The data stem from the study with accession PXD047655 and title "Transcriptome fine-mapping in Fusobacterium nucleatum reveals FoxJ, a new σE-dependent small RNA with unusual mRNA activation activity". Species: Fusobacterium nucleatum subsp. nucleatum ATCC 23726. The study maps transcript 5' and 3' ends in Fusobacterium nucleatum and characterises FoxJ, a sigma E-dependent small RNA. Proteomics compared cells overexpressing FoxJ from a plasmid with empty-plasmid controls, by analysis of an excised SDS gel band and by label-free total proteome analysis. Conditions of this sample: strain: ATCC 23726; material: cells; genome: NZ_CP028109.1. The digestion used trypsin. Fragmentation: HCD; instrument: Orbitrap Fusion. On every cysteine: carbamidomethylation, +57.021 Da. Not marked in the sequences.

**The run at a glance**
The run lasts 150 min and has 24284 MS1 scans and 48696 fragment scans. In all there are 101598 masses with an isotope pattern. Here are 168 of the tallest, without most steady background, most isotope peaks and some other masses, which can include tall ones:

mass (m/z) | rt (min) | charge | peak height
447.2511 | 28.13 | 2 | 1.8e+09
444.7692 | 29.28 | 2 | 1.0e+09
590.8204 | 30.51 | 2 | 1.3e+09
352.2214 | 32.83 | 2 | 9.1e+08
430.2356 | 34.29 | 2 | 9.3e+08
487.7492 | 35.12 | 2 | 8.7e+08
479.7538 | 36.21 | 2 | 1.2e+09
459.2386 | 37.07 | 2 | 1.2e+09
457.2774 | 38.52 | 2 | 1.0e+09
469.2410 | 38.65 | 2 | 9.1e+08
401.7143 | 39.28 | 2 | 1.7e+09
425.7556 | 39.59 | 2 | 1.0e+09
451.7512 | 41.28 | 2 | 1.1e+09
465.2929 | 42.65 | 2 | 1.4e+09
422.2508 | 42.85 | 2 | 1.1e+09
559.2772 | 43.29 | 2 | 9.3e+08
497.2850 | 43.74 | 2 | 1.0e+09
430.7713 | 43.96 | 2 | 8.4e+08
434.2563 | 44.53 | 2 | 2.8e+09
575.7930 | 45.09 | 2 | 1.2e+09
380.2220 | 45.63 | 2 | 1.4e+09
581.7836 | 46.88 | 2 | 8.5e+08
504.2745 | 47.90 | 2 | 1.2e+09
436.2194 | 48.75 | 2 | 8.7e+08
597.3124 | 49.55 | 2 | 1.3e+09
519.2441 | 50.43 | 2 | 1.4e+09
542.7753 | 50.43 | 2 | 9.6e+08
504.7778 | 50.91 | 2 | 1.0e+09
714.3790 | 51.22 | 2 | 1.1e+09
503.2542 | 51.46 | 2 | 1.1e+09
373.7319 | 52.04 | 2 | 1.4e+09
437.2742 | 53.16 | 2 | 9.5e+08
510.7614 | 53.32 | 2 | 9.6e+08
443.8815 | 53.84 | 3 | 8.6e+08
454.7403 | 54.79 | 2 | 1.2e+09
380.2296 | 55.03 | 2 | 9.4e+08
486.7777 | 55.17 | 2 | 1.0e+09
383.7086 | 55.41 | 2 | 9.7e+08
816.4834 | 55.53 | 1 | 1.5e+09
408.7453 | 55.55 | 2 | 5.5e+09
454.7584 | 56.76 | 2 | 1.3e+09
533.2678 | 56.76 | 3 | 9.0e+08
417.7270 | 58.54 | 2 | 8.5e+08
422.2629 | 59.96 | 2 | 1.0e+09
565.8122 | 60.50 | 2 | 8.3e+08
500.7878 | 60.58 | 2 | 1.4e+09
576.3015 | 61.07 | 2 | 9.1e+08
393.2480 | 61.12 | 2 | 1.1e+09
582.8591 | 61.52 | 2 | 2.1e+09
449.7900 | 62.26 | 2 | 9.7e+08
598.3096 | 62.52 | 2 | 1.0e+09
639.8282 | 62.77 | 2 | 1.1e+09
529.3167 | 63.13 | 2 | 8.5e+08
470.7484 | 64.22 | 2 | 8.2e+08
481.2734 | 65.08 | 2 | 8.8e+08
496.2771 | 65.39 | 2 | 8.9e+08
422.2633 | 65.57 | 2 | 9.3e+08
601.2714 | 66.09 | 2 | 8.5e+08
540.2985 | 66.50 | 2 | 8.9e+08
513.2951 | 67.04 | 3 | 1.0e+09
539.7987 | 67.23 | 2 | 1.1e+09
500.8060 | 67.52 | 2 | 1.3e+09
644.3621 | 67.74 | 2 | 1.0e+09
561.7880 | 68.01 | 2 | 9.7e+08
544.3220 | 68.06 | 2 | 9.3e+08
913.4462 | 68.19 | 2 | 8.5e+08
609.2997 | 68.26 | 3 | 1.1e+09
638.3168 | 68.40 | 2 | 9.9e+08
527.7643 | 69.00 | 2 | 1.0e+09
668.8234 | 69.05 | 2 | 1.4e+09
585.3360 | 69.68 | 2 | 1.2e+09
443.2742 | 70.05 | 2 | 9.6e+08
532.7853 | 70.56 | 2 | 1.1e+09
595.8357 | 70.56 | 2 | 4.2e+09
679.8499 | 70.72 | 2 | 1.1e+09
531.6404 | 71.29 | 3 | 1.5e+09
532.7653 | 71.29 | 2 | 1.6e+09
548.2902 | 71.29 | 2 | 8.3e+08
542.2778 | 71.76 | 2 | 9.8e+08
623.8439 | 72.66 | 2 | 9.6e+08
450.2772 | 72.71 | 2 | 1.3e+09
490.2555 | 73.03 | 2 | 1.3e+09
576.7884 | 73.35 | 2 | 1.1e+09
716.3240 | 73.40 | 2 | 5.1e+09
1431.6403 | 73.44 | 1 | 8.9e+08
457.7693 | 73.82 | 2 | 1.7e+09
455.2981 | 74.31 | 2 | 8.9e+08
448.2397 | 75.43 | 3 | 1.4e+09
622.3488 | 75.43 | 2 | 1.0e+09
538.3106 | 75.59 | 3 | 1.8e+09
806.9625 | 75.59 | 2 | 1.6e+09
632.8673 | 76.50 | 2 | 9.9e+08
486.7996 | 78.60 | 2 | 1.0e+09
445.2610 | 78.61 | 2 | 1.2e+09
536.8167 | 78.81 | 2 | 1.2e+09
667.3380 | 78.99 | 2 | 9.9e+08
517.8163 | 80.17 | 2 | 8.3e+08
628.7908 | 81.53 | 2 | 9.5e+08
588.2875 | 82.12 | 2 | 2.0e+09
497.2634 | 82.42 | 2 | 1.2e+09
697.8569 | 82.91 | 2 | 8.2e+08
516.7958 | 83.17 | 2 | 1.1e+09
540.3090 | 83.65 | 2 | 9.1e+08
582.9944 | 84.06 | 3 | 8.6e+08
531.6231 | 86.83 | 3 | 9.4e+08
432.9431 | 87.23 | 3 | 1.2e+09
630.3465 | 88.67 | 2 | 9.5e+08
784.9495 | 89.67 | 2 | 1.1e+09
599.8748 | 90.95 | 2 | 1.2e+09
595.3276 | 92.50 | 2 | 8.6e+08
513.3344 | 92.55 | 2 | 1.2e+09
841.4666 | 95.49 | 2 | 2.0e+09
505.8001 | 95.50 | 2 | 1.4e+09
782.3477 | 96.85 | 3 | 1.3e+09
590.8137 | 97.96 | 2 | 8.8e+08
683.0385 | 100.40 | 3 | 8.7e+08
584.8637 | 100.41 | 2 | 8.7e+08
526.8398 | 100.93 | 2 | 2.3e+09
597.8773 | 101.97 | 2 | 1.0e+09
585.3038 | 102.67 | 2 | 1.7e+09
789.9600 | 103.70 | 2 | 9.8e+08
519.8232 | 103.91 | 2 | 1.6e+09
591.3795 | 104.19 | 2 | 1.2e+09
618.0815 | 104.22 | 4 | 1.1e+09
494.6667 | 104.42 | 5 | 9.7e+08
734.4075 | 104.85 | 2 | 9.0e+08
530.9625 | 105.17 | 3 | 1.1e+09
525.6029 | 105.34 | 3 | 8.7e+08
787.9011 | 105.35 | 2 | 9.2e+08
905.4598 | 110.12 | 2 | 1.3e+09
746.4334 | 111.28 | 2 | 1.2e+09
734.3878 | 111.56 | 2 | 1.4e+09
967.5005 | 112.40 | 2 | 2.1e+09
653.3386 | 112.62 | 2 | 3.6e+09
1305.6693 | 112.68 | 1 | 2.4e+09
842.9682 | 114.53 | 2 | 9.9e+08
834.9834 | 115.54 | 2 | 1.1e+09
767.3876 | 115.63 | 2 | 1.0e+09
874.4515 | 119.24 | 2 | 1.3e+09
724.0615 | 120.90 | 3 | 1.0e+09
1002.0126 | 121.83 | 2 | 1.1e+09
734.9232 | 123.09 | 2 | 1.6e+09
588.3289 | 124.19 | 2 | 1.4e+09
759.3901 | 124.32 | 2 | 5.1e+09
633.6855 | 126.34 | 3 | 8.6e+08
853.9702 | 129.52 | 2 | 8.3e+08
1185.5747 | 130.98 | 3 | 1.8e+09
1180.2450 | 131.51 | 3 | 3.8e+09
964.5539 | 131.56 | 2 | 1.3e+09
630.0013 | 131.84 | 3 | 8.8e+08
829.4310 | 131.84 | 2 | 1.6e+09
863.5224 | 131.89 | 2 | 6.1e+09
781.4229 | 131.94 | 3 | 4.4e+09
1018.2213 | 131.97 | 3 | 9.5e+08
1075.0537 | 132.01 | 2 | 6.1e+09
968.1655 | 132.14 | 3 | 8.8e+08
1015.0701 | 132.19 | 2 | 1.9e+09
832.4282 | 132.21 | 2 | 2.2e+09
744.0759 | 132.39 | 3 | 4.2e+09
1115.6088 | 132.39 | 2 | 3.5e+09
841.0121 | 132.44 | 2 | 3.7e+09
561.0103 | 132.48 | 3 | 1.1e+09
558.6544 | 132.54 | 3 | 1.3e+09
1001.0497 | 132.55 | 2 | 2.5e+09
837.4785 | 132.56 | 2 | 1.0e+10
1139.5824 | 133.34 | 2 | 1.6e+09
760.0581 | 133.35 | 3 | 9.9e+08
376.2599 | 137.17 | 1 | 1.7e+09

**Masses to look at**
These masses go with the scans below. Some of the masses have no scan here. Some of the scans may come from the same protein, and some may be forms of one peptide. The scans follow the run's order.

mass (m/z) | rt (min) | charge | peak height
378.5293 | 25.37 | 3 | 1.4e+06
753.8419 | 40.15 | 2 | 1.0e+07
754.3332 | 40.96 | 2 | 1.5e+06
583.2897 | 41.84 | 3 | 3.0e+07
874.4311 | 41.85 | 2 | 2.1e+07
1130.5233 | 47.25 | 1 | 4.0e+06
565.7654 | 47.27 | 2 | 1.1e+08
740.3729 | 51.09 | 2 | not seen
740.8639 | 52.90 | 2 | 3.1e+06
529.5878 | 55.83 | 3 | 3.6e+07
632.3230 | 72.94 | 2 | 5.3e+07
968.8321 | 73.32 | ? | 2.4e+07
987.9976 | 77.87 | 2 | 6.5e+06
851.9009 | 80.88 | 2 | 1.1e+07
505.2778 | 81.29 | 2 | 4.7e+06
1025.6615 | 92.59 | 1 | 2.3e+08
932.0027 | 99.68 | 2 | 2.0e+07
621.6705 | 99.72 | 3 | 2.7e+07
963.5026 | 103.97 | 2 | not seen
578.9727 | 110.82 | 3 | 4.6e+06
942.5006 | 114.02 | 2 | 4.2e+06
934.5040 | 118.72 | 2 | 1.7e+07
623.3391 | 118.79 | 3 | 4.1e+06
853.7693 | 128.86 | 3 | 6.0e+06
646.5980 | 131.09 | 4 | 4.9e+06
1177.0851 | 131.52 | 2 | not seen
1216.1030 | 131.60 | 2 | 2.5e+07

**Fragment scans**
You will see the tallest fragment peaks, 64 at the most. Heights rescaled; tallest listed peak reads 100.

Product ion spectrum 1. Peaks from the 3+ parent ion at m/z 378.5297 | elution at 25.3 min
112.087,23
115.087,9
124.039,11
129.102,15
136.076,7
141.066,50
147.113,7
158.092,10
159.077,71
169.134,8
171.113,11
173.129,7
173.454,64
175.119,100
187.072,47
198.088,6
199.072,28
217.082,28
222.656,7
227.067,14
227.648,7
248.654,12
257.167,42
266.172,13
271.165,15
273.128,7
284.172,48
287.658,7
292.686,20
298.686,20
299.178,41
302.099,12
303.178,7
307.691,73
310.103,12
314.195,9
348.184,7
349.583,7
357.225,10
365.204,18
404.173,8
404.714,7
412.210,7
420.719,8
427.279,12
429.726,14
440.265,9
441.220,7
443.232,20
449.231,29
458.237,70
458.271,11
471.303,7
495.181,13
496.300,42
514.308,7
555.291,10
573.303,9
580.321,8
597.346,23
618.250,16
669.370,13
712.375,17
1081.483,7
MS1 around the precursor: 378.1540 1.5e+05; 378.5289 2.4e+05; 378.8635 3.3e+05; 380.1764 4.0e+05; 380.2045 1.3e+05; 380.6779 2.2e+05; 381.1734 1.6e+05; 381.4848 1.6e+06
ID: no reliable match

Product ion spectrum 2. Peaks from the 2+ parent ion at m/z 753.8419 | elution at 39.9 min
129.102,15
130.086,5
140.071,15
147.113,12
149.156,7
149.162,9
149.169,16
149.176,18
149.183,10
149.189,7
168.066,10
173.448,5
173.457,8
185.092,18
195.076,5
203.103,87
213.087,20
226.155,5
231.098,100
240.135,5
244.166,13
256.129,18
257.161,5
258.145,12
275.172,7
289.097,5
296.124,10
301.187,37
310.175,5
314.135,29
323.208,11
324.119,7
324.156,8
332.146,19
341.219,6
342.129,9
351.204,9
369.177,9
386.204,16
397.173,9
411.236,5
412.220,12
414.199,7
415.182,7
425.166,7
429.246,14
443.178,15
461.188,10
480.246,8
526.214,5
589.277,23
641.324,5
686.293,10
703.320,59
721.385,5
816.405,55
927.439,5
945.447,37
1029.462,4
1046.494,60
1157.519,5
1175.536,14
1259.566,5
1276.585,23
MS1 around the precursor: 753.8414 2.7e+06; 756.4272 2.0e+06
ID: TETETEINCQGPK
ID confidence: 99%
Source protein: 1-phosphofructokinase (pfkB, D5RB97)
What each peak is: b2 (231.098), a2 (203.103), y9 (1046.494), y6 (703.320), y7 (816.405), y8 (945.447), y3 (301.187), b3-18 (314.135), y5 (589.277), y11 (1276.585), b2-18 (213.087), b3 (332.146), b4-18 (443.178), y1-18 (129.102), y4 (429.246), y10 (1175.536), y2 (244.166), y4-17 (412.220), y1 (147.113), y6-17 (686.293), b4 (461.188), y2-18 (226.155), y8-18 (927.439), y10-18 (1157.519), y4-18 (411.236), int(CQ) (289.097), y11-17 (1259.566), y1-17 (130.086), y9-17 (1029.462)

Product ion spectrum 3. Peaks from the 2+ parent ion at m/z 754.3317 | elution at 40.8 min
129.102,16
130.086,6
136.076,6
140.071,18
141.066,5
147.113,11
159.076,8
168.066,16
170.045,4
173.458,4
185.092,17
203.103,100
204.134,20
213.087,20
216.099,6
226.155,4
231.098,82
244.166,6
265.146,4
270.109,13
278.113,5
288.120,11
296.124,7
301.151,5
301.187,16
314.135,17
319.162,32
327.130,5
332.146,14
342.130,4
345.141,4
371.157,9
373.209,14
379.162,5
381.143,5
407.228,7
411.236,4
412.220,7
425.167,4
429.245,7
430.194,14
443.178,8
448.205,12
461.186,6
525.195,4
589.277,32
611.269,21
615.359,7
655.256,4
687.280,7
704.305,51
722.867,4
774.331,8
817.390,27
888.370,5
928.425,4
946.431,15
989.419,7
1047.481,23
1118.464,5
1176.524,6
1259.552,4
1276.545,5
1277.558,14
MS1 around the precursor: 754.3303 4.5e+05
Against scan 2, the neutral mass is about 0.98 Da heavier. Recurring here: scan 2's b2, b3, b4, y1, y2, y3, y4 and y5. Shifted by that mass: that scan's y6 to 704.305, y7 to 817.390, y8 to 946.431, y9 to 1047.481, y10 to 1176.524.
ID: TETETEIN[Deamidated]CQGPK
ID confidence: 99%
Source protein: 1-phosphofructokinase (pfkB, D5RB97)
What each peak is: a2 (203.103), b2 (231.098), y6 (704.305), y5 (589.277), y7 (817.390), y9 (1047.481), b2-18 (213.087), b3-18 (314.135), y1-18 (129.102), y3 (301.187), y8 (946.431), b3 (332.146), y11 (1277.558), y1 (147.113), b4-18 (443.178), y4 (429.245), y6-17 (687.280), y4-17 (412.220), y1-17 (130.086), b4 (461.186), y2 (244.166), y10 (1176.524), y8-18 (928.425), y2-18 (226.155), y4-18 (411.236), y11-18 (1259.552)

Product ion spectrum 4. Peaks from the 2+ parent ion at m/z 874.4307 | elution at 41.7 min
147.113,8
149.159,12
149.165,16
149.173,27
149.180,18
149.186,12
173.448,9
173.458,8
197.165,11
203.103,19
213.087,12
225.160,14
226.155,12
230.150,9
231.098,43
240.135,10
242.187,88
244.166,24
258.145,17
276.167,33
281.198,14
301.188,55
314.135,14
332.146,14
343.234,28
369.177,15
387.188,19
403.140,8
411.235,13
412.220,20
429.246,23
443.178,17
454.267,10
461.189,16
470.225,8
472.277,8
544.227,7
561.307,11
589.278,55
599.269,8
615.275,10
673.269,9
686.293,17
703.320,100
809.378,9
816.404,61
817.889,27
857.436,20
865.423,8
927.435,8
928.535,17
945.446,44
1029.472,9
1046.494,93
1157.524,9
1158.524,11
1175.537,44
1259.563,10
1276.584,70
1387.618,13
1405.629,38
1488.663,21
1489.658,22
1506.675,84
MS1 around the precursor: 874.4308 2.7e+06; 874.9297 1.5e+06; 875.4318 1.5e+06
Against scan 2, this peptide measures about 241.18 Da heavier. The peaks in common include scan 2's y4, y5, y6, y7, y8, y9, y10 and y11. Moved by the same mass: scan 2's b2 to 472.277 (b4 here).
ID: LKTETETEINCQGPK
ID confidence: 99%
Source protein: 1-phosphofructokinase (pfkB, D5RB97)
What each peak is: y6 (703.320), y9 (1046.494), b2 (242.187), y13 (1506.675), y11 (1276.584), y7 (816.404), y5 (589.278), y3 (301.188), y10 (1175.537), y8 (945.446), int(TE) (231.098), y12 (1405.629), b3 (343.234), y14(2+) (817.889), y2 (244.166), y4 (429.246), y13-17 (1489.658), y13-18 (1488.663), y4-17 (412.220), int(TE-28) (203.103), y6-17 (686.293), int(TETE) (461.189), int(TET) (332.146), int(TET-18) (314.135), b2-17 (225.160), y12-18 (1387.618), y4-18 (411.235), int(TE-18) (213.087), y2-18 (226.155), y10-18 iso1 (1158.524), b4-18 (454.267), y11-17 (1259.563), y10-18 (1157.524), y9-17 (1029.472), y14-17(2+) (809.378), int(KT) (230.150), p-18(2+) (865.423), y1 (147.113), b4 (472.277), y8-18 (927.435), int(NCQ) (403.140)

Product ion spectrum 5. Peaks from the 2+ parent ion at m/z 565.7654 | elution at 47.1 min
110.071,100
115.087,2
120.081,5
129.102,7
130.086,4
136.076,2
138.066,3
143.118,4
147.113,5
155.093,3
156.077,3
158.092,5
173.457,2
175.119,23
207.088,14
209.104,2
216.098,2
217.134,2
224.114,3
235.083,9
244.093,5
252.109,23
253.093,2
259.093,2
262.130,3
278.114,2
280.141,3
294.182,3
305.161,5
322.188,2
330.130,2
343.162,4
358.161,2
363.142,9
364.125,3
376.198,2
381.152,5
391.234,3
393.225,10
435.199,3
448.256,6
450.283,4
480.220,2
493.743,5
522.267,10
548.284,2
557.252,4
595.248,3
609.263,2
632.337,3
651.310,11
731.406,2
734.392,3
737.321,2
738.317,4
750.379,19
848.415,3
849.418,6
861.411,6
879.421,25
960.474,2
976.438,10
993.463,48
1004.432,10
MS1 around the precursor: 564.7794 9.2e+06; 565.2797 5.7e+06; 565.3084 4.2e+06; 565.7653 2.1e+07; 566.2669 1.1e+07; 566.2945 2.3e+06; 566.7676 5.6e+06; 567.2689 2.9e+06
ID: HNEVEEAFR
ID confidence: 99%
Source protein: 1-phosphofructokinase (pfkB, D5RB97)
What each peak is: immonium H (110.071), y8 (993.463), y7 (879.421), y1 (175.119), b2 (252.109), y6 (750.379), y5 (651.310), y3 (393.225), y8-17 (976.438), y4 (522.267), b2-17 (235.083), b3-18 (363.142), y7-18 (861.411), y2-17 (305.161), b3 (381.152), immonium F (120.081), y1-17 (158.092), int(NE) (244.093), p-17(2+) (557.252), int(NEV) (343.162), b3-17 (364.125), a2 (224.114), y3-17 (376.198), int(EEA) (330.130), int(EVE) (358.161), y2 (322.188), b4 (480.220), int(NE-28) (216.098), b5 (609.263), int(EE) (259.093)

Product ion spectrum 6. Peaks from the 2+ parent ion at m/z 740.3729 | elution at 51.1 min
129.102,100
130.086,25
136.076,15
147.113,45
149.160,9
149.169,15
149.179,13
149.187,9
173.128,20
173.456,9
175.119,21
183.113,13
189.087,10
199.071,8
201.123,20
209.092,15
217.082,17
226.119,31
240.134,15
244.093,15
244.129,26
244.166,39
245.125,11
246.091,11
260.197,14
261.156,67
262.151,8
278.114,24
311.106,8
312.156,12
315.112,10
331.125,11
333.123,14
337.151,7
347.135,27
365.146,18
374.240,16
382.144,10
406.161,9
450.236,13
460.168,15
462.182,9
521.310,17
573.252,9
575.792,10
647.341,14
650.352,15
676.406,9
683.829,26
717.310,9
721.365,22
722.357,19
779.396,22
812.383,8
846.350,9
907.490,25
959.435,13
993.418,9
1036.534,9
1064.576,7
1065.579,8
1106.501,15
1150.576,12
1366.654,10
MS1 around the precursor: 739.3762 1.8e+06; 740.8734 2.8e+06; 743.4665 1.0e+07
ID: ISENEKEEFLNK
ID confidence: 99%
Source protein: 1-phosphofructokinase (pfkB, D5RB97)
What each peak is: y1-18 (129.102), y2 (261.156), y1 (147.113), y2-17 (244.129), y11(2+) (683.829), y1-17 (130.086), y7 (907.490), y6 (779.396), a2 (173.128), b2 (201.123), y4 (521.310), y3 (374.240), int(SENE) (460.168), b9 (1106.501), y5 (650.352), b8 (959.435), b2-18 (183.113), y9 (1150.576), b3-18 (312.156), int(SEN) (331.125), y9(2+) (575.792), y11 (1366.654), int(EEF) (406.161), b5 (573.252), y8 (1036.534), b7-18 (812.383)

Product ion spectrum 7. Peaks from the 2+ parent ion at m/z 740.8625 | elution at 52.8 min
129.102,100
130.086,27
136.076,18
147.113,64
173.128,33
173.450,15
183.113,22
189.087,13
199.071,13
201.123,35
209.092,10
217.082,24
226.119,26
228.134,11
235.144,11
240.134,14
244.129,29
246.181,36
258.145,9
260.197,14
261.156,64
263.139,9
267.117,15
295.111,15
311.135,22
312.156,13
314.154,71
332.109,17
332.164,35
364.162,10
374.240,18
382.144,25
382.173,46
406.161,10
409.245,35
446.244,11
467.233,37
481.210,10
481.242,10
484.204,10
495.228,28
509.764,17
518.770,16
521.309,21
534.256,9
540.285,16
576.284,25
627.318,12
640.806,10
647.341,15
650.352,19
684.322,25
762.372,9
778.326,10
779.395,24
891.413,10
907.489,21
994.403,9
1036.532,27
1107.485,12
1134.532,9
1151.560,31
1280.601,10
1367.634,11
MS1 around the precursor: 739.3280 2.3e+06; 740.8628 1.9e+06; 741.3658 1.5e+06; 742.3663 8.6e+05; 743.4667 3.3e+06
Against scan 6, the neutral mass is about 0.98 Da heavier. The peaks in common include scan 6's y1, y2, y3, y4, y5, y6, y7 and y8. Moved by the same mass, divided by the ion's charge: that scan's b9 to 1107.485, y9 to 1151.560, y9(2+) to 576.284, y11 to 1367.634, y11(2+) to 684.322.
ID: ISEN[Deamidated]EKEEFLNK
ID confidence: 99%
Source protein: 1-phosphofructokinase (pfkB, D5RB97)
What each peak is: y1-18 (129.102), y1 (147.113), y2 (261.156), b2 (201.123), a2 (173.128), y9 (1151.560), y2-17 (244.129), y1-17 (130.086), y8 (1036.532), y9(2+) (576.284), y11(2+) (684.322), y6 (779.395), int(SE) (217.082), b2-18 (183.113), y4 (521.309), y7 (907.489), y5 (650.352), y3 (374.240), int(SEN[Deamidated]) (332.109), y8-18(2+) (509.764), y8(2+) (518.770), int(EK-18) (240.134), int(SE-18) (199.071), int(SE-28) (189.087), b3-18 (312.156), b9 (1107.485), int(LN) (228.134), y11 (1367.634), int(EEF) (406.161), y10 (1280.601), y10(2+) (640.806), y9-17 (1134.532), y6-17 (762.372), int(EK) (258.145), int(KEEF) (534.256)

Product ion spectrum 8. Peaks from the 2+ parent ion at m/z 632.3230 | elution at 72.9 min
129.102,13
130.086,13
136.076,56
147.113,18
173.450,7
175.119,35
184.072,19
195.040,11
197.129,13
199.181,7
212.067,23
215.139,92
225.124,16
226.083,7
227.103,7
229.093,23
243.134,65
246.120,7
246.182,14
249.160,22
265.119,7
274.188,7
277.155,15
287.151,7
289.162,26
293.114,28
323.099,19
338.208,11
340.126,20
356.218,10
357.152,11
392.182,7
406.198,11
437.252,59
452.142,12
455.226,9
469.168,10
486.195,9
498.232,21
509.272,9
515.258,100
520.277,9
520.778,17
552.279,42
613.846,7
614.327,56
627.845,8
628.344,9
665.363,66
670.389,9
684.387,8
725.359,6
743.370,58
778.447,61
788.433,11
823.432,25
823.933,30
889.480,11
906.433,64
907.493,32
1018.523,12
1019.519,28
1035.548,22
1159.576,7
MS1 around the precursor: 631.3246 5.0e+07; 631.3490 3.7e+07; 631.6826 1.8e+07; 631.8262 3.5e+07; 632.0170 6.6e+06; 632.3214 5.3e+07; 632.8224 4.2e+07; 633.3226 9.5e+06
ID: NNQEIIDYVR
ID confidence: 99%
Source protein: 1-phosphofructokinase (pfkB, D5RB97)
What each peak is: y5 (665.363), y6 (778.447), y3 (437.252), immonium Y (136.076), y4 (552.279), y1 (175.119), y7 (907.493), b2-17 (212.067), b2 (229.093), y8 (1035.548), b3-17 (340.126), y8-17 (1018.523), y7-18 (889.480), b3 (357.152), b4-17 (469.168), b4 (486.195), y8-18(2+) (509.272), int(IDY) (392.182), y2 (274.188)
Probably co-isolated: ELLYEVPEGGR, 2+, precursor 631.33. Ions: b2 (243.134), y3 (289.162), b3 (356.218), y5 (515.258), y6 (614.327), y7 (743.370), y8 (906.433), y9 (1019.519)

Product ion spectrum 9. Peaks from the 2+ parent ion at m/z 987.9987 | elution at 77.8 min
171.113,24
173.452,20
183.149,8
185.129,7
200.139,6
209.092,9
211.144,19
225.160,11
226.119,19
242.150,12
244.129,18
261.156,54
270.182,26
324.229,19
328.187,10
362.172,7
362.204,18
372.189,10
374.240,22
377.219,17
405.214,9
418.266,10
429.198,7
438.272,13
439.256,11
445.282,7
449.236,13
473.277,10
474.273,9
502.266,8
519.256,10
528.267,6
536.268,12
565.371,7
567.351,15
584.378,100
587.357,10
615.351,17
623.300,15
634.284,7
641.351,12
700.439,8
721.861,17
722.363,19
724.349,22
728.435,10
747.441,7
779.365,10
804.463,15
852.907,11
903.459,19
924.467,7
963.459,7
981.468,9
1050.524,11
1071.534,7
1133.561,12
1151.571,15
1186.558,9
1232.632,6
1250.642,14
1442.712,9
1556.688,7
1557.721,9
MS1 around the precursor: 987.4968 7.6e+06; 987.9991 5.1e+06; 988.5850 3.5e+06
ID: no peptide assigned

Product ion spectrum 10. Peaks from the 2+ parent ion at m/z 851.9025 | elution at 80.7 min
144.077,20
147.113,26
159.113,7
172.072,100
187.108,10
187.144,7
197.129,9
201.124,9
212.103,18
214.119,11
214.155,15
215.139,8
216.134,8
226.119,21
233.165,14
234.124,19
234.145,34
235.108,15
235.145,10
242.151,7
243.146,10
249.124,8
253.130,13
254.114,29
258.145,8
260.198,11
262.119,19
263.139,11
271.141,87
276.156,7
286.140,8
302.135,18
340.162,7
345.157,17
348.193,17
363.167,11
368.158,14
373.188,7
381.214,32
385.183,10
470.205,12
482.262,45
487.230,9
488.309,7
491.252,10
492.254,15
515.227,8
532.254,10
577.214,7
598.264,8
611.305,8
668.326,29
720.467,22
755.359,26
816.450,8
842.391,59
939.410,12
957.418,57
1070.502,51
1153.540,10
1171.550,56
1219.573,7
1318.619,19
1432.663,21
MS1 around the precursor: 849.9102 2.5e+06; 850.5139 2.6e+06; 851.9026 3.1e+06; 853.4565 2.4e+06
ID: NGVNFTLDSSGETFSK
ID confidence: 99%
Source protein: 1-phosphofructokinase (pfkB, D5RB97)
What each peak is: b2 (172.072), b3 (271.141), y8 (842.391), y9 (957.418), y11 (1171.550), y10 (1070.502), y4 (482.262), y2 (234.145), y3 (381.214), y6 (668.326), b3-17 (254.114), y7 (755.359), y1 (147.113), y13 (1432.663), a2 (144.077), y12 (1318.619), int(NF-28) (234.124), int(NF) (262.119), int(NFT-18) (345.157), int(FS) (235.108), b4-17 (368.158), b3-18 (253.130), y9-18(2+) (470.205), y9-18 (939.410), int(NFT) (363.167), int(VN) (214.119), b5 (532.254), a3 (243.146), b4 (385.183), y11-18 (1153.540), int(TL-18) (197.129), b5-17 (515.227), y2-18 (216.134), y5 (611.305), int(FT) (249.124), int(TL) (215.139), int(TL-28) (187.144)

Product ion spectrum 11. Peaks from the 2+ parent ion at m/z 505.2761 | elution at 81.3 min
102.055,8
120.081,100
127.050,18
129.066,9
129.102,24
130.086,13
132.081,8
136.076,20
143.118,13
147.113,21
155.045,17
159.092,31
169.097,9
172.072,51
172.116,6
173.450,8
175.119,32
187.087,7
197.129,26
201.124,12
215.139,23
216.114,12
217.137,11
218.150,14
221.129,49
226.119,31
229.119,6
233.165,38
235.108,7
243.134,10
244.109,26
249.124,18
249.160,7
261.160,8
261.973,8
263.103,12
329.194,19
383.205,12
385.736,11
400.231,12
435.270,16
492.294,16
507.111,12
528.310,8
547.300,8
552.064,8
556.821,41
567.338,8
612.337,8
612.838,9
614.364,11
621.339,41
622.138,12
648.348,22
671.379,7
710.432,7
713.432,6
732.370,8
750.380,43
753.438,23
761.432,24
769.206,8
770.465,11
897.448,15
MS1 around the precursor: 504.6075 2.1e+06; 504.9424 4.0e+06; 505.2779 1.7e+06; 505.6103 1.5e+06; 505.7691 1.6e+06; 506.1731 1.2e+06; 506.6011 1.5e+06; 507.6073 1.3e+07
ID: TFITFPQR
ID confidence: 99%
Source protein: ShlB/FhaC/HecB family hemolysin secretion/activation protein (DNF10_06740, A0A323TUL8)
What each peak is: immonium F (120.081), a2 (221.129), y1 (175.119), y6 (761.432), y5 (648.348), b2 (249.124), y3 (400.231), y3-17 (383.205), y4 (547.300)

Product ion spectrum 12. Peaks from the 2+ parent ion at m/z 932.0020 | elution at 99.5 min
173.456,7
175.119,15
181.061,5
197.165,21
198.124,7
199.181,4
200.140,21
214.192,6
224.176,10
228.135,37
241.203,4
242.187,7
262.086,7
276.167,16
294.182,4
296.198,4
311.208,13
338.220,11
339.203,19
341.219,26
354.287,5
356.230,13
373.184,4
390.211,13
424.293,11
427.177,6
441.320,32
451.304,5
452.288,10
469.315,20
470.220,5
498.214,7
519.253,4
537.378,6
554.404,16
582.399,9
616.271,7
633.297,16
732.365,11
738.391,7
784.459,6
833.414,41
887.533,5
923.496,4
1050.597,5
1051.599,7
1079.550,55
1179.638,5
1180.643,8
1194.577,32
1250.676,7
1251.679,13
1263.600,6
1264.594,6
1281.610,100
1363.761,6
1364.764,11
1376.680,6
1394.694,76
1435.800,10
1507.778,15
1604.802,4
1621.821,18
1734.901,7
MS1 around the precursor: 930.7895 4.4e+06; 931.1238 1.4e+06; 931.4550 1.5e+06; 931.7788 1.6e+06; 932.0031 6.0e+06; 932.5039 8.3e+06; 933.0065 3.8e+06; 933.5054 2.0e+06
ID: KLNILSDFVTVNENTR
ID confidence: 99%
Source protein: 1-phosphofructokinase (pfkB, D5RB97)
What each peak is: y11 (1281.610), y12 (1394.694), y9 (1079.550), y7 (833.414), int(LN) (228.135), a4 (441.320), y10 (1194.577), int(LNI) (341.219), int(LN-28) (200.140), b4 (469.315), b3-17 (339.203), y14 (1621.821), a5 (554.404), y2 (276.167), y5 (633.297), y13 (1507.778), y1 (175.119), y3 (390.211), b3 (356.230), b3-18 (338.220), y6 (732.365), b4-17 (452.288), b2-18 (224.176), b5 (582.399), y5-17 (616.271), b2 (242.187), y15 (1734.901), y11-17 (1264.594), y11-18 (1263.600), a2 (214.192), b7 (784.459), y12-18 (1376.680), b4-18 (451.304), y14-17 (1604.802), p-17(2+) (923.496), y4 (519.253), y3-17 (373.184)
Probably co-isolated: AMSHALAEYGATLVLASR, 2+, precursor 930.99. Ions: b4 (427.177), b5 (498.214), y9 (887.533), y10 (1050.597), y11 (1179.638), y12 (1250.676), y13 (1363.761)

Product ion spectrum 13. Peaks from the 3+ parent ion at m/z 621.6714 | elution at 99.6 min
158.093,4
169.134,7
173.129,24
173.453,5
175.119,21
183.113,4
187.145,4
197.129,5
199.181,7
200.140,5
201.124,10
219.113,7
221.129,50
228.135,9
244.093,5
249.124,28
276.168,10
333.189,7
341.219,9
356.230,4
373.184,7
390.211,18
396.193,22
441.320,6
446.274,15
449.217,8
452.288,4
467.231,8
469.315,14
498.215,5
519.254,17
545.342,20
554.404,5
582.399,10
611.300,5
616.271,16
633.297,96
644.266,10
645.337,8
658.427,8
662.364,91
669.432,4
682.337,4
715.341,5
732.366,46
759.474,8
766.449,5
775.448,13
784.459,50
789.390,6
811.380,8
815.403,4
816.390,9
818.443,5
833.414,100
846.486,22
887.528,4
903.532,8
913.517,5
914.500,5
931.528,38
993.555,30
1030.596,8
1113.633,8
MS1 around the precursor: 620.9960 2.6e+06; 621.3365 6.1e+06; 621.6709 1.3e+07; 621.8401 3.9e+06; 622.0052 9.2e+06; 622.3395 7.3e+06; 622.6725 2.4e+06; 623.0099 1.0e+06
Same neutral mass as scan 12, in a different charge state and at about the same time. The peaks in common include that scan's b7, y1, y2, y3, y4, y5, y6 and y7.
ID: KLNILSDFVTVNENTR
ID confidence: 99%
Source protein: 1-phosphofructokinase (pfkB, D5RB97)
What each peak is: y7 (833.414), y5 (633.297), b7 (784.459), y6 (732.366), b8 (931.528), int(LS-28) (173.129), y1 (175.119), y3 (390.211), y4 (519.254), y5-17 (616.271), b4 (469.315), b5 (582.399), y2 (276.168), int(LS) (201.124), int(LN) (228.135), y7-17 (816.390), int(LNI) (341.219), b9 (1030.596), b10-18 (1113.633), a8 (903.532), y3-17 (373.184), a4 (441.320), int(NE) (244.093), b8-17 (914.500), b7-18 (766.449), b8-18 (913.517), int(LN-28) (200.140), a5 (554.404), y6-17 (715.341), b6 (669.432), int(LS-18) (183.113), b4-17 (452.288), b3 (356.230), y1-17 (158.093), y7-18 (815.403)
Probably co-isolated: AMSHALAEYGATLVLASR, 3+, precursor 620.99. Ions: y3 (333.189), y4 (446.274), b5 (498.215), y5 (545.342), b6 (611.300), y6 (658.427), b7 (682.337), y7 (759.474), b8 (811.380), y9 (887.528)

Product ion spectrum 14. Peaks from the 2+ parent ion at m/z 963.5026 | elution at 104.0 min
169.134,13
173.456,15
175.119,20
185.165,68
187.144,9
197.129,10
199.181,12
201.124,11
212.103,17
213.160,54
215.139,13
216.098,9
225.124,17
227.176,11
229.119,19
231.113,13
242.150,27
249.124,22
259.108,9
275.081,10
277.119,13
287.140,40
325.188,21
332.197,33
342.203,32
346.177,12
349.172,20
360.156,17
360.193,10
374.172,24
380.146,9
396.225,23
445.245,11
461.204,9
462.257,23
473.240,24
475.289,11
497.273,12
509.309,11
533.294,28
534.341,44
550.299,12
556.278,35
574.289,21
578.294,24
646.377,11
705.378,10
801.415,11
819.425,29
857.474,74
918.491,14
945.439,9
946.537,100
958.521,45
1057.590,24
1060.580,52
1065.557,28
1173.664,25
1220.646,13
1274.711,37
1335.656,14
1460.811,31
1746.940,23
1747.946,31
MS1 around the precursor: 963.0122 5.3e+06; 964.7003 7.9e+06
ID: [Acetyl]-M[Oxidation]IYSVTLNPSIDFIVR
ID confidence: 90%
Source protein: 1-phosphofructokinase (pfkB, D5RB97)
What each peak is: y8 (946.537), y9 (1060.580), y4 (534.341), y11 (1274.711), y13 (1460.811), y10 (1173.664), int(LNP) (325.188), y1 (175.119)
Probably co-isolated: IVEFTDYVTPNLALSDK, 2+, precursor 963.00. Ions: b2 (213.160), b3 (342.203), y3 (349.172), y4 (462.257), y5 (533.294), y6 (646.377), y8 (857.474), y9 (958.521), y10 (1057.590), y11 (1220.646)

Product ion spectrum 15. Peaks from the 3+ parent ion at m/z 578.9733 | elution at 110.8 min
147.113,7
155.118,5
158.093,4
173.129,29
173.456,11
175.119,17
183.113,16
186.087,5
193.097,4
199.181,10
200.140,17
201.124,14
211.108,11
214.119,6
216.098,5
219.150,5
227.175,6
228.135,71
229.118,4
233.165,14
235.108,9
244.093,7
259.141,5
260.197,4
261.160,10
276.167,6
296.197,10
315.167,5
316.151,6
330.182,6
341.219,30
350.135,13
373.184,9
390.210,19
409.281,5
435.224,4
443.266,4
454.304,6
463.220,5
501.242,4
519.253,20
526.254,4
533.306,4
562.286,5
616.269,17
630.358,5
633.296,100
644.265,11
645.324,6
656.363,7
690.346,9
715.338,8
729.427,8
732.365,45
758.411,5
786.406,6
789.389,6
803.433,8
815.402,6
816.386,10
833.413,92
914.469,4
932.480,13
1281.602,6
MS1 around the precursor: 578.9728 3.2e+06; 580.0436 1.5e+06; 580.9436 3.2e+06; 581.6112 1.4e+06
Compared with scan 12, this peptide measures about 128.09 Da lighter. Recurring here: scan 12's y1, y2, y3, y4, y5, y6, y7 and y11. Shifted by that mass: scan 12's b3 to 228.135 (b2 here), b4 to 341.219 (b3 here), b5 to 454.304 (b4 here), b7 to 656.363 (b6 here).
ID: LNILSDFVTVNENTR
ID confidence: 99%
Source protein: 1-phosphofructokinase (pfkB, D5RB97)
What each peak is: y5 (633.296), y7 (833.413), b2 (228.135), y6 (732.365), b3 (341.219), int(LS-28) (173.129), y4 (519.253), y3 (390.210), y5-17 (616.269), a2 (200.140), y1 (175.119), int(LS-18) (183.113), int(LS) (201.124), y8 (932.480), int(SDF) (350.135), b2-17 (211.108), y7-17 (816.386), int(IL-28) (199.181), y3-17 (373.184), y6-17 (715.338), b7 (803.433), b6 (656.363), int(NE) (244.093), y2 (276.167), int(LSD) (316.151), y11 (1281.602), y7-18 (815.402), b7-17 (786.406), int(VN) (214.119), int(IL) (227.175), b4 (454.304), int(LSDF) (463.220), int(TVN) (315.167), int(NT) (216.098), y2-17 (259.141), y4-18 (501.242), y8-18 (914.469), y1-17 (158.093)

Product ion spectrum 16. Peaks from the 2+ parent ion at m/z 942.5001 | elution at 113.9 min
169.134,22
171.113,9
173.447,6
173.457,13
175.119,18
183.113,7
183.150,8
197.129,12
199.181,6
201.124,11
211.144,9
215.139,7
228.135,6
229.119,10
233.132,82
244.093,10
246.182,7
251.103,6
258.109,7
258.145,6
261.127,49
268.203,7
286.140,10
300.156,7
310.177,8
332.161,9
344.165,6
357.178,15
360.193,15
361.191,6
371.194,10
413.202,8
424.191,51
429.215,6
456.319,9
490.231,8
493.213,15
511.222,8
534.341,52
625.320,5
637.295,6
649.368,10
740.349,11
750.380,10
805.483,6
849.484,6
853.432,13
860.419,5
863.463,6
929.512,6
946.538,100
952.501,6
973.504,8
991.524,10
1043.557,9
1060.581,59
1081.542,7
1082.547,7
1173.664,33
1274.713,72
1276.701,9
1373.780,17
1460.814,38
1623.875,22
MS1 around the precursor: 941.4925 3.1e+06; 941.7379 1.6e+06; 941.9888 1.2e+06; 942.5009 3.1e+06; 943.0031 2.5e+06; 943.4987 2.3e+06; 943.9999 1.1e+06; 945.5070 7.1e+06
Compared with scan 14, this peptide measures about 42.01 Da lighter. The peaks in common include scan 14's y1, y4, y8, y9, y10, y11 and y13.
ID: M[Oxidation]IYSVTLNPSIDFIVR
ID confidence: 99%
Source protein: 1-phosphofructokinase (pfkB, D5RB97)
What each peak is: y8 (946.538), a2 (233.132), y11 (1274.713), y9 (1060.581), y4 (534.341), b3 (424.191), b2 (261.127), y13 (1460.814), y10 (1173.664), y14 (1623.875), y1 (175.119), y12 (1373.780), b4-18 (493.213), b3-64 (360.193), b2-64 (197.129), int(VT) (201.124), y5 (649.368), int(ID) (229.119), y9-17 (1043.557), int(PSID) (413.202), b4 (511.222), int(VT-18) (183.113), int(TL) (215.139), y8-17 (929.512), int(LN) (228.135), int(YS) (251.103), y7 (849.484)

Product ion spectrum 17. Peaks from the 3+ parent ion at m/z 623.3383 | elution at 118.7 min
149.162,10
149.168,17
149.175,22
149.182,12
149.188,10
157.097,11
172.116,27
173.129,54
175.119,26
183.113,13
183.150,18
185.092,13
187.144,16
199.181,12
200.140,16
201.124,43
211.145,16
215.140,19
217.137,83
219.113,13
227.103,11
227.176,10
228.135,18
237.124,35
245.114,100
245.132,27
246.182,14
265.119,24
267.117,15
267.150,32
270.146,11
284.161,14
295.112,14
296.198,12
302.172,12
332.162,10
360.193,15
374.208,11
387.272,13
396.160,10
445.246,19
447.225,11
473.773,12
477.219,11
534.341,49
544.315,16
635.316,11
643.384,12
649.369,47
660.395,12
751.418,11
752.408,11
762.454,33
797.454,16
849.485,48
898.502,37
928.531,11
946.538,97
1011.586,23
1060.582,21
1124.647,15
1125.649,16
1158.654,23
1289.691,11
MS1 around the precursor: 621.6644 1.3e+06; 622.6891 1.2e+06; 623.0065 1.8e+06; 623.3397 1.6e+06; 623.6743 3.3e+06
Against scan 16, the neutral mass is about 15.99 Da lighter. Recurring here: scan 16's y1, y4, y5, y7, y8 and y9. Moved by the same mass: scan 16's b2 to 245.132.
ID: MIYSVTLNPSIDFIVR
ID confidence: 99%
Source protein: 1-phosphofructokinase (pfkB, D5RB97)
What each peak is: y8 (946.538), a2 (217.137), y4 (534.341), y7 (849.485), y5 (649.369), y6 (762.454), b2 (245.132), y1 (175.119), y9 (1060.582), y3 (387.272), y8(2+) (473.773), b4-18 (477.219), y8-18 (928.531)

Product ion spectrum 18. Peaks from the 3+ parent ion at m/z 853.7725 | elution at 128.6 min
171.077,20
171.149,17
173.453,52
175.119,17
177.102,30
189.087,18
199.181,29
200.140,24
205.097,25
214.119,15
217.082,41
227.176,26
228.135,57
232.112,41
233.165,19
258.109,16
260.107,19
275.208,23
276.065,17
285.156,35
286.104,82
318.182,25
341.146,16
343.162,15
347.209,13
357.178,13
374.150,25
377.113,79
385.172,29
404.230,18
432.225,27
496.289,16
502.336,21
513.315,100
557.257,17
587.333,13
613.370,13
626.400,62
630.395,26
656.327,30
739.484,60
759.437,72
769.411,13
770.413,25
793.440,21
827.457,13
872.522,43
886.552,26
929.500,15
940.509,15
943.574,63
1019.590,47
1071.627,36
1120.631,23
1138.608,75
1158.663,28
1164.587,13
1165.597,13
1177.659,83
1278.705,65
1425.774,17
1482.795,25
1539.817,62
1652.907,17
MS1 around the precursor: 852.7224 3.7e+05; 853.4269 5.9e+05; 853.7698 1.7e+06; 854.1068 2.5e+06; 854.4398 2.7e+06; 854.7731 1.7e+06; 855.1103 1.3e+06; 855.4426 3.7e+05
ID: TDCVNLGFLGGFTGTFIEQNLKK
ID confidence: 99%
Source protein: 1-phosphofructokinase (pfkB, D5RB97)
What each peak is: y10 (1177.659), b3 (377.113), y6 (759.437), y11 (1278.705), y14 (1539.817), int(LGG) (228.135), y8 (1019.590), y7 (872.522), b2 (217.082), int(NLG) (285.156), int(NLGF) (432.225), y5 (630.395), int(CVN) (374.150), int(LGF) (318.182), y14(2+) (770.413), y13 (1482.795), y2 (275.208), y9 (1120.631), y4 (502.336), a2 (189.087), y15 (1652.907), y12 (1425.774), y5-17 (613.370)

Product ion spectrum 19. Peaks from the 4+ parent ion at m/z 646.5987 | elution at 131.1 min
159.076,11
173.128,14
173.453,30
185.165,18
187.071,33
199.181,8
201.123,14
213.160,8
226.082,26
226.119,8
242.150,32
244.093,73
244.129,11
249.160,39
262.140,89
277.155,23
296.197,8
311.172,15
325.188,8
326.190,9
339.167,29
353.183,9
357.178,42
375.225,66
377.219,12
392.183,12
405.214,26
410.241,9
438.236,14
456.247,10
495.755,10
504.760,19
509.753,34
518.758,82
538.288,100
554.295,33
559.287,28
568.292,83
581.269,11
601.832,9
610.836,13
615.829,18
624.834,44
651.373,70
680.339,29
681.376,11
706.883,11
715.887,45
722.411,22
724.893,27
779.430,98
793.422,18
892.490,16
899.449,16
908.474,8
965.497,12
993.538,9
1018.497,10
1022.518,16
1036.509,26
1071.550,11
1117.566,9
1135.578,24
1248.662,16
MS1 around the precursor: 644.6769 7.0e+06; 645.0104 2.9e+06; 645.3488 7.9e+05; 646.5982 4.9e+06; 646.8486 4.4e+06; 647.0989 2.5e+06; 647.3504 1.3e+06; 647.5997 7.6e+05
ID: ENLVDKAEHVIISLGGEGALYIDK
ID confidence: 99%
Source protein: 1-phosphofructokinase (pfkB, D5RB97)
What each peak is: y4 (538.288), y7 (779.430), y2 (262.140), b10(2+) (568.292), b9(2+) (518.758), b2 (244.093), y5 (651.373), y3 (375.225), b13-18(2+) (715.887), b11(2+) (624.834), b3 (357.178), int(LY-28) (249.160), b9-18(2+) (509.753), int(GE) (187.071), int(GAL) (242.150), b3-18 (339.167), b10-18(2+) (559.287), b13(2+) (724.893), b9 (1036.509), b2-18 (226.082), int(GALY) (405.214), b10 (1135.578), int(LY) (277.155), y6 (722.411), b11-18(2+) (615.829), int(LV-28) (185.165), b11 (1248.662), b8 (899.449), y10 (1022.518), b4-18 (438.236), int(IS) (201.123), int(IS-28) (173.128), y9 (965.497), int(YID) (392.183), y2-18 (244.129), b12(2+) (681.376), int(GE-28) (159.076), b9-18 (1018.497), b4 (456.247), y5(2+) (326.190), b10-18 (1117.566), y8 (908.474), int(LV) (213.160)

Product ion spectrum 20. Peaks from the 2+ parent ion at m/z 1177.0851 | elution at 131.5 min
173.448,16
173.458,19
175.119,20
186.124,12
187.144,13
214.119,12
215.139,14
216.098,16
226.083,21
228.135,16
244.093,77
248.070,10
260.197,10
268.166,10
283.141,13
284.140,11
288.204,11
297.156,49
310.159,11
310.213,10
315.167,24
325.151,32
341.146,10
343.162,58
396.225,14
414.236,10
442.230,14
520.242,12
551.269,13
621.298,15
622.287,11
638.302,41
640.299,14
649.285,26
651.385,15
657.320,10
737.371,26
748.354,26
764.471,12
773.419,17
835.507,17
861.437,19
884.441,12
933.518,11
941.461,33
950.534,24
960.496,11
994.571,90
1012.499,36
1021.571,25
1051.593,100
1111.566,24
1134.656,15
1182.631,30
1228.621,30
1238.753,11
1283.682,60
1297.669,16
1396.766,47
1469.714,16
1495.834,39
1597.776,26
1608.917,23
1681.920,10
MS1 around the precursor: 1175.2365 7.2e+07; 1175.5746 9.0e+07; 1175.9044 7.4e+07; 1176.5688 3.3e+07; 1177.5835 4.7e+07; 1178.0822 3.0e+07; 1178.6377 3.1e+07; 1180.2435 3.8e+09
ID: ENVVNTVGAGDSVVAGFVSCMLK
ID confidence: 99%
Source protein: 1-phosphofructokinase (pfkB, D5RB97)
What each peak is: b2 (244.093), b3 (343.162), y5 (638.302), y9 (1012.499), b3-18 (325.151), y6 (737.371), y16 (1597.776), y10 (1111.566), a3 (315.167), b2-18 (226.083), b16 (1469.714), a2 (216.098), y12 (1297.669), int(VGA) (228.135), b6-17 (640.299), b4 (442.230), y4 (551.269), b9 (884.441), b6 (657.320), y2 (260.197), a4 (414.236)

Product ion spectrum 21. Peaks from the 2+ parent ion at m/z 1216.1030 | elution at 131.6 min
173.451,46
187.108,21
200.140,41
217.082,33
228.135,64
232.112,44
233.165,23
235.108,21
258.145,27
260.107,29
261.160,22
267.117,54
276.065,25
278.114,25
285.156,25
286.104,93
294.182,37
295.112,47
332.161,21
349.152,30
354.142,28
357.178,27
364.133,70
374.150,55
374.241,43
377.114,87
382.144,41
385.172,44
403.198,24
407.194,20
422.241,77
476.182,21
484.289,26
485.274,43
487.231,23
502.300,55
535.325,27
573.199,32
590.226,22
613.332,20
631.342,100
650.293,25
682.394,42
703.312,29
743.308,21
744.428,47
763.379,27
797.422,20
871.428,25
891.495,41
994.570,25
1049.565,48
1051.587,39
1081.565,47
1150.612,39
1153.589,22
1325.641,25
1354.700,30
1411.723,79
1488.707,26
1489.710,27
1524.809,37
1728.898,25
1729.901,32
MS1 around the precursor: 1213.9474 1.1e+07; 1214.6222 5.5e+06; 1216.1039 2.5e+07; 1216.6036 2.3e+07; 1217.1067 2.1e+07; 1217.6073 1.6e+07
Relative to scan 18, this peptide measures about 128.10 Da lighter. Shared peaks include scan 18's b2 and b3. Moved by the same mass: scan 18's y4 to 374.241 (y3 here), y5 to 502.300 (y4 here), y6 to 631.342 (y5 here), y7 to 744.428 (y6 here), y8 to 891.495 (y7 here).
ID: TDCVNLGFLGGFTGTFIEQNLK
ID confidence: 99%
Source protein: 1-phosphofructokinase (pfkB, D5RB97)
What each peak is: y5 (631.342), b3 (377.114), y13 (1411.723), int(LGG) (228.135), int(CVN) (374.150), y4 (502.300), y9 (1049.565), y6 (744.428), y3 (374.241), y4-17 (485.274), y7 (891.495), y10 (1150.612), y14 (1524.809), b2 (217.082), y16 iso1 (1729.901), b5-17 (573.199), y12 (1354.700), b6 (703.312), y4-18 (484.289), y16 (1728.898), int(NLG) (285.156), int(CVNL) (487.231), b5 (590.226), b4 (476.182), b7-17 (743.308), y5-18 (613.332), int(FTGT) (407.194)
Probably co-isolated: MYSVAYNIYGDVEQDFIGAFK, 2+, precursor 1215.57. Ions: y2 (294.182), b2 (295.112), b3 (382.144), y4 (422.241), y5 (535.325), y6 (682.394), y7 (797.422), y10 (1153.589), y12 (1325.641), y13 (1488.707)

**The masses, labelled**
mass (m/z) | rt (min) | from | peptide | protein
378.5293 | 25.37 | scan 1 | unlabelled | -
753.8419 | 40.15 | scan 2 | TETETEINCQGPK | pfkB
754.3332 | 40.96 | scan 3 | TETETEIN[Deamidated]CQGPK | pfkB
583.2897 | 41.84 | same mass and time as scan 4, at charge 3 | LKTETETEINCQGPK | pfkB
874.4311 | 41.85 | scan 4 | LKTETETEINCQGPK | pfkB
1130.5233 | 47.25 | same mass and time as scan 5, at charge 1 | HNEVEEAFR | pfkB
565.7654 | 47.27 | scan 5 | HNEVEEAFR | pfkB
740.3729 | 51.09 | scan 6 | ISENEKEEFLNK | pfkB
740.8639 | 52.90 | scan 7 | ISEN[Deamidated]EKEEFLNK | pfkB
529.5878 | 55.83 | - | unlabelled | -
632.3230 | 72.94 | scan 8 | NNQEIIDYVR | pfkB
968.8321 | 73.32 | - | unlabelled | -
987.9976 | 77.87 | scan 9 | unlabelled | -
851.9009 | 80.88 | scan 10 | NGVNFTLDSSGETFSK | pfkB
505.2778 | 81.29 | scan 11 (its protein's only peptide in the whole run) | TFITFPQR | ShlB/FhaC/HecB family hemolysin secretion/activation protein (A0A323TUL8) (rests on one peptide)
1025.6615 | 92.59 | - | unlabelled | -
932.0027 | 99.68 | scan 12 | KLNILSDFVTVNENTR | pfkB
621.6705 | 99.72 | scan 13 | KLNILSDFVTVNENTR | pfkB
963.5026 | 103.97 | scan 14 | [Acetyl]-M[Oxidation]IYSVTLNPSIDFIVR | pfkB
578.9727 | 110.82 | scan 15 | LNILSDFVTVNENTR | pfkB
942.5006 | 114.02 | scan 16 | M[Oxidation]IYSVTLNPSIDFIVR | pfkB
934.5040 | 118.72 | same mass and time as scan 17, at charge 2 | MIYSVTLNPSIDFIVR | pfkB
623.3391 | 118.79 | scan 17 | MIYSVTLNPSIDFIVR | pfkB
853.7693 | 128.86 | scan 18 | TDCVNLGFLGGFTGTFIEQNLKK | pfkB
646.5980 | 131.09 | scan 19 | ENLVDKAEHVIISLGGEGALYIDK | pfkB
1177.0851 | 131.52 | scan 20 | ENVVNTVGAGDSVVAGFVSCMLK | pfkB
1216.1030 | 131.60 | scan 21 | TDCVNLGFLGGFTGTFIEQNLK | pfkB

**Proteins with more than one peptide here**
- Scans 2, 3, 4, 5, 6, 7, 8, 10, 12, 13, 14, 15, 16, 17, 18, 19, 20 and 21: 13 peptides of 1-phosphofructokinase (pfkB, D5RB97). These scans cover residues 6-21, 56-93, 98-124, 159-174, 200-233 and 246-277 of its 314 residues.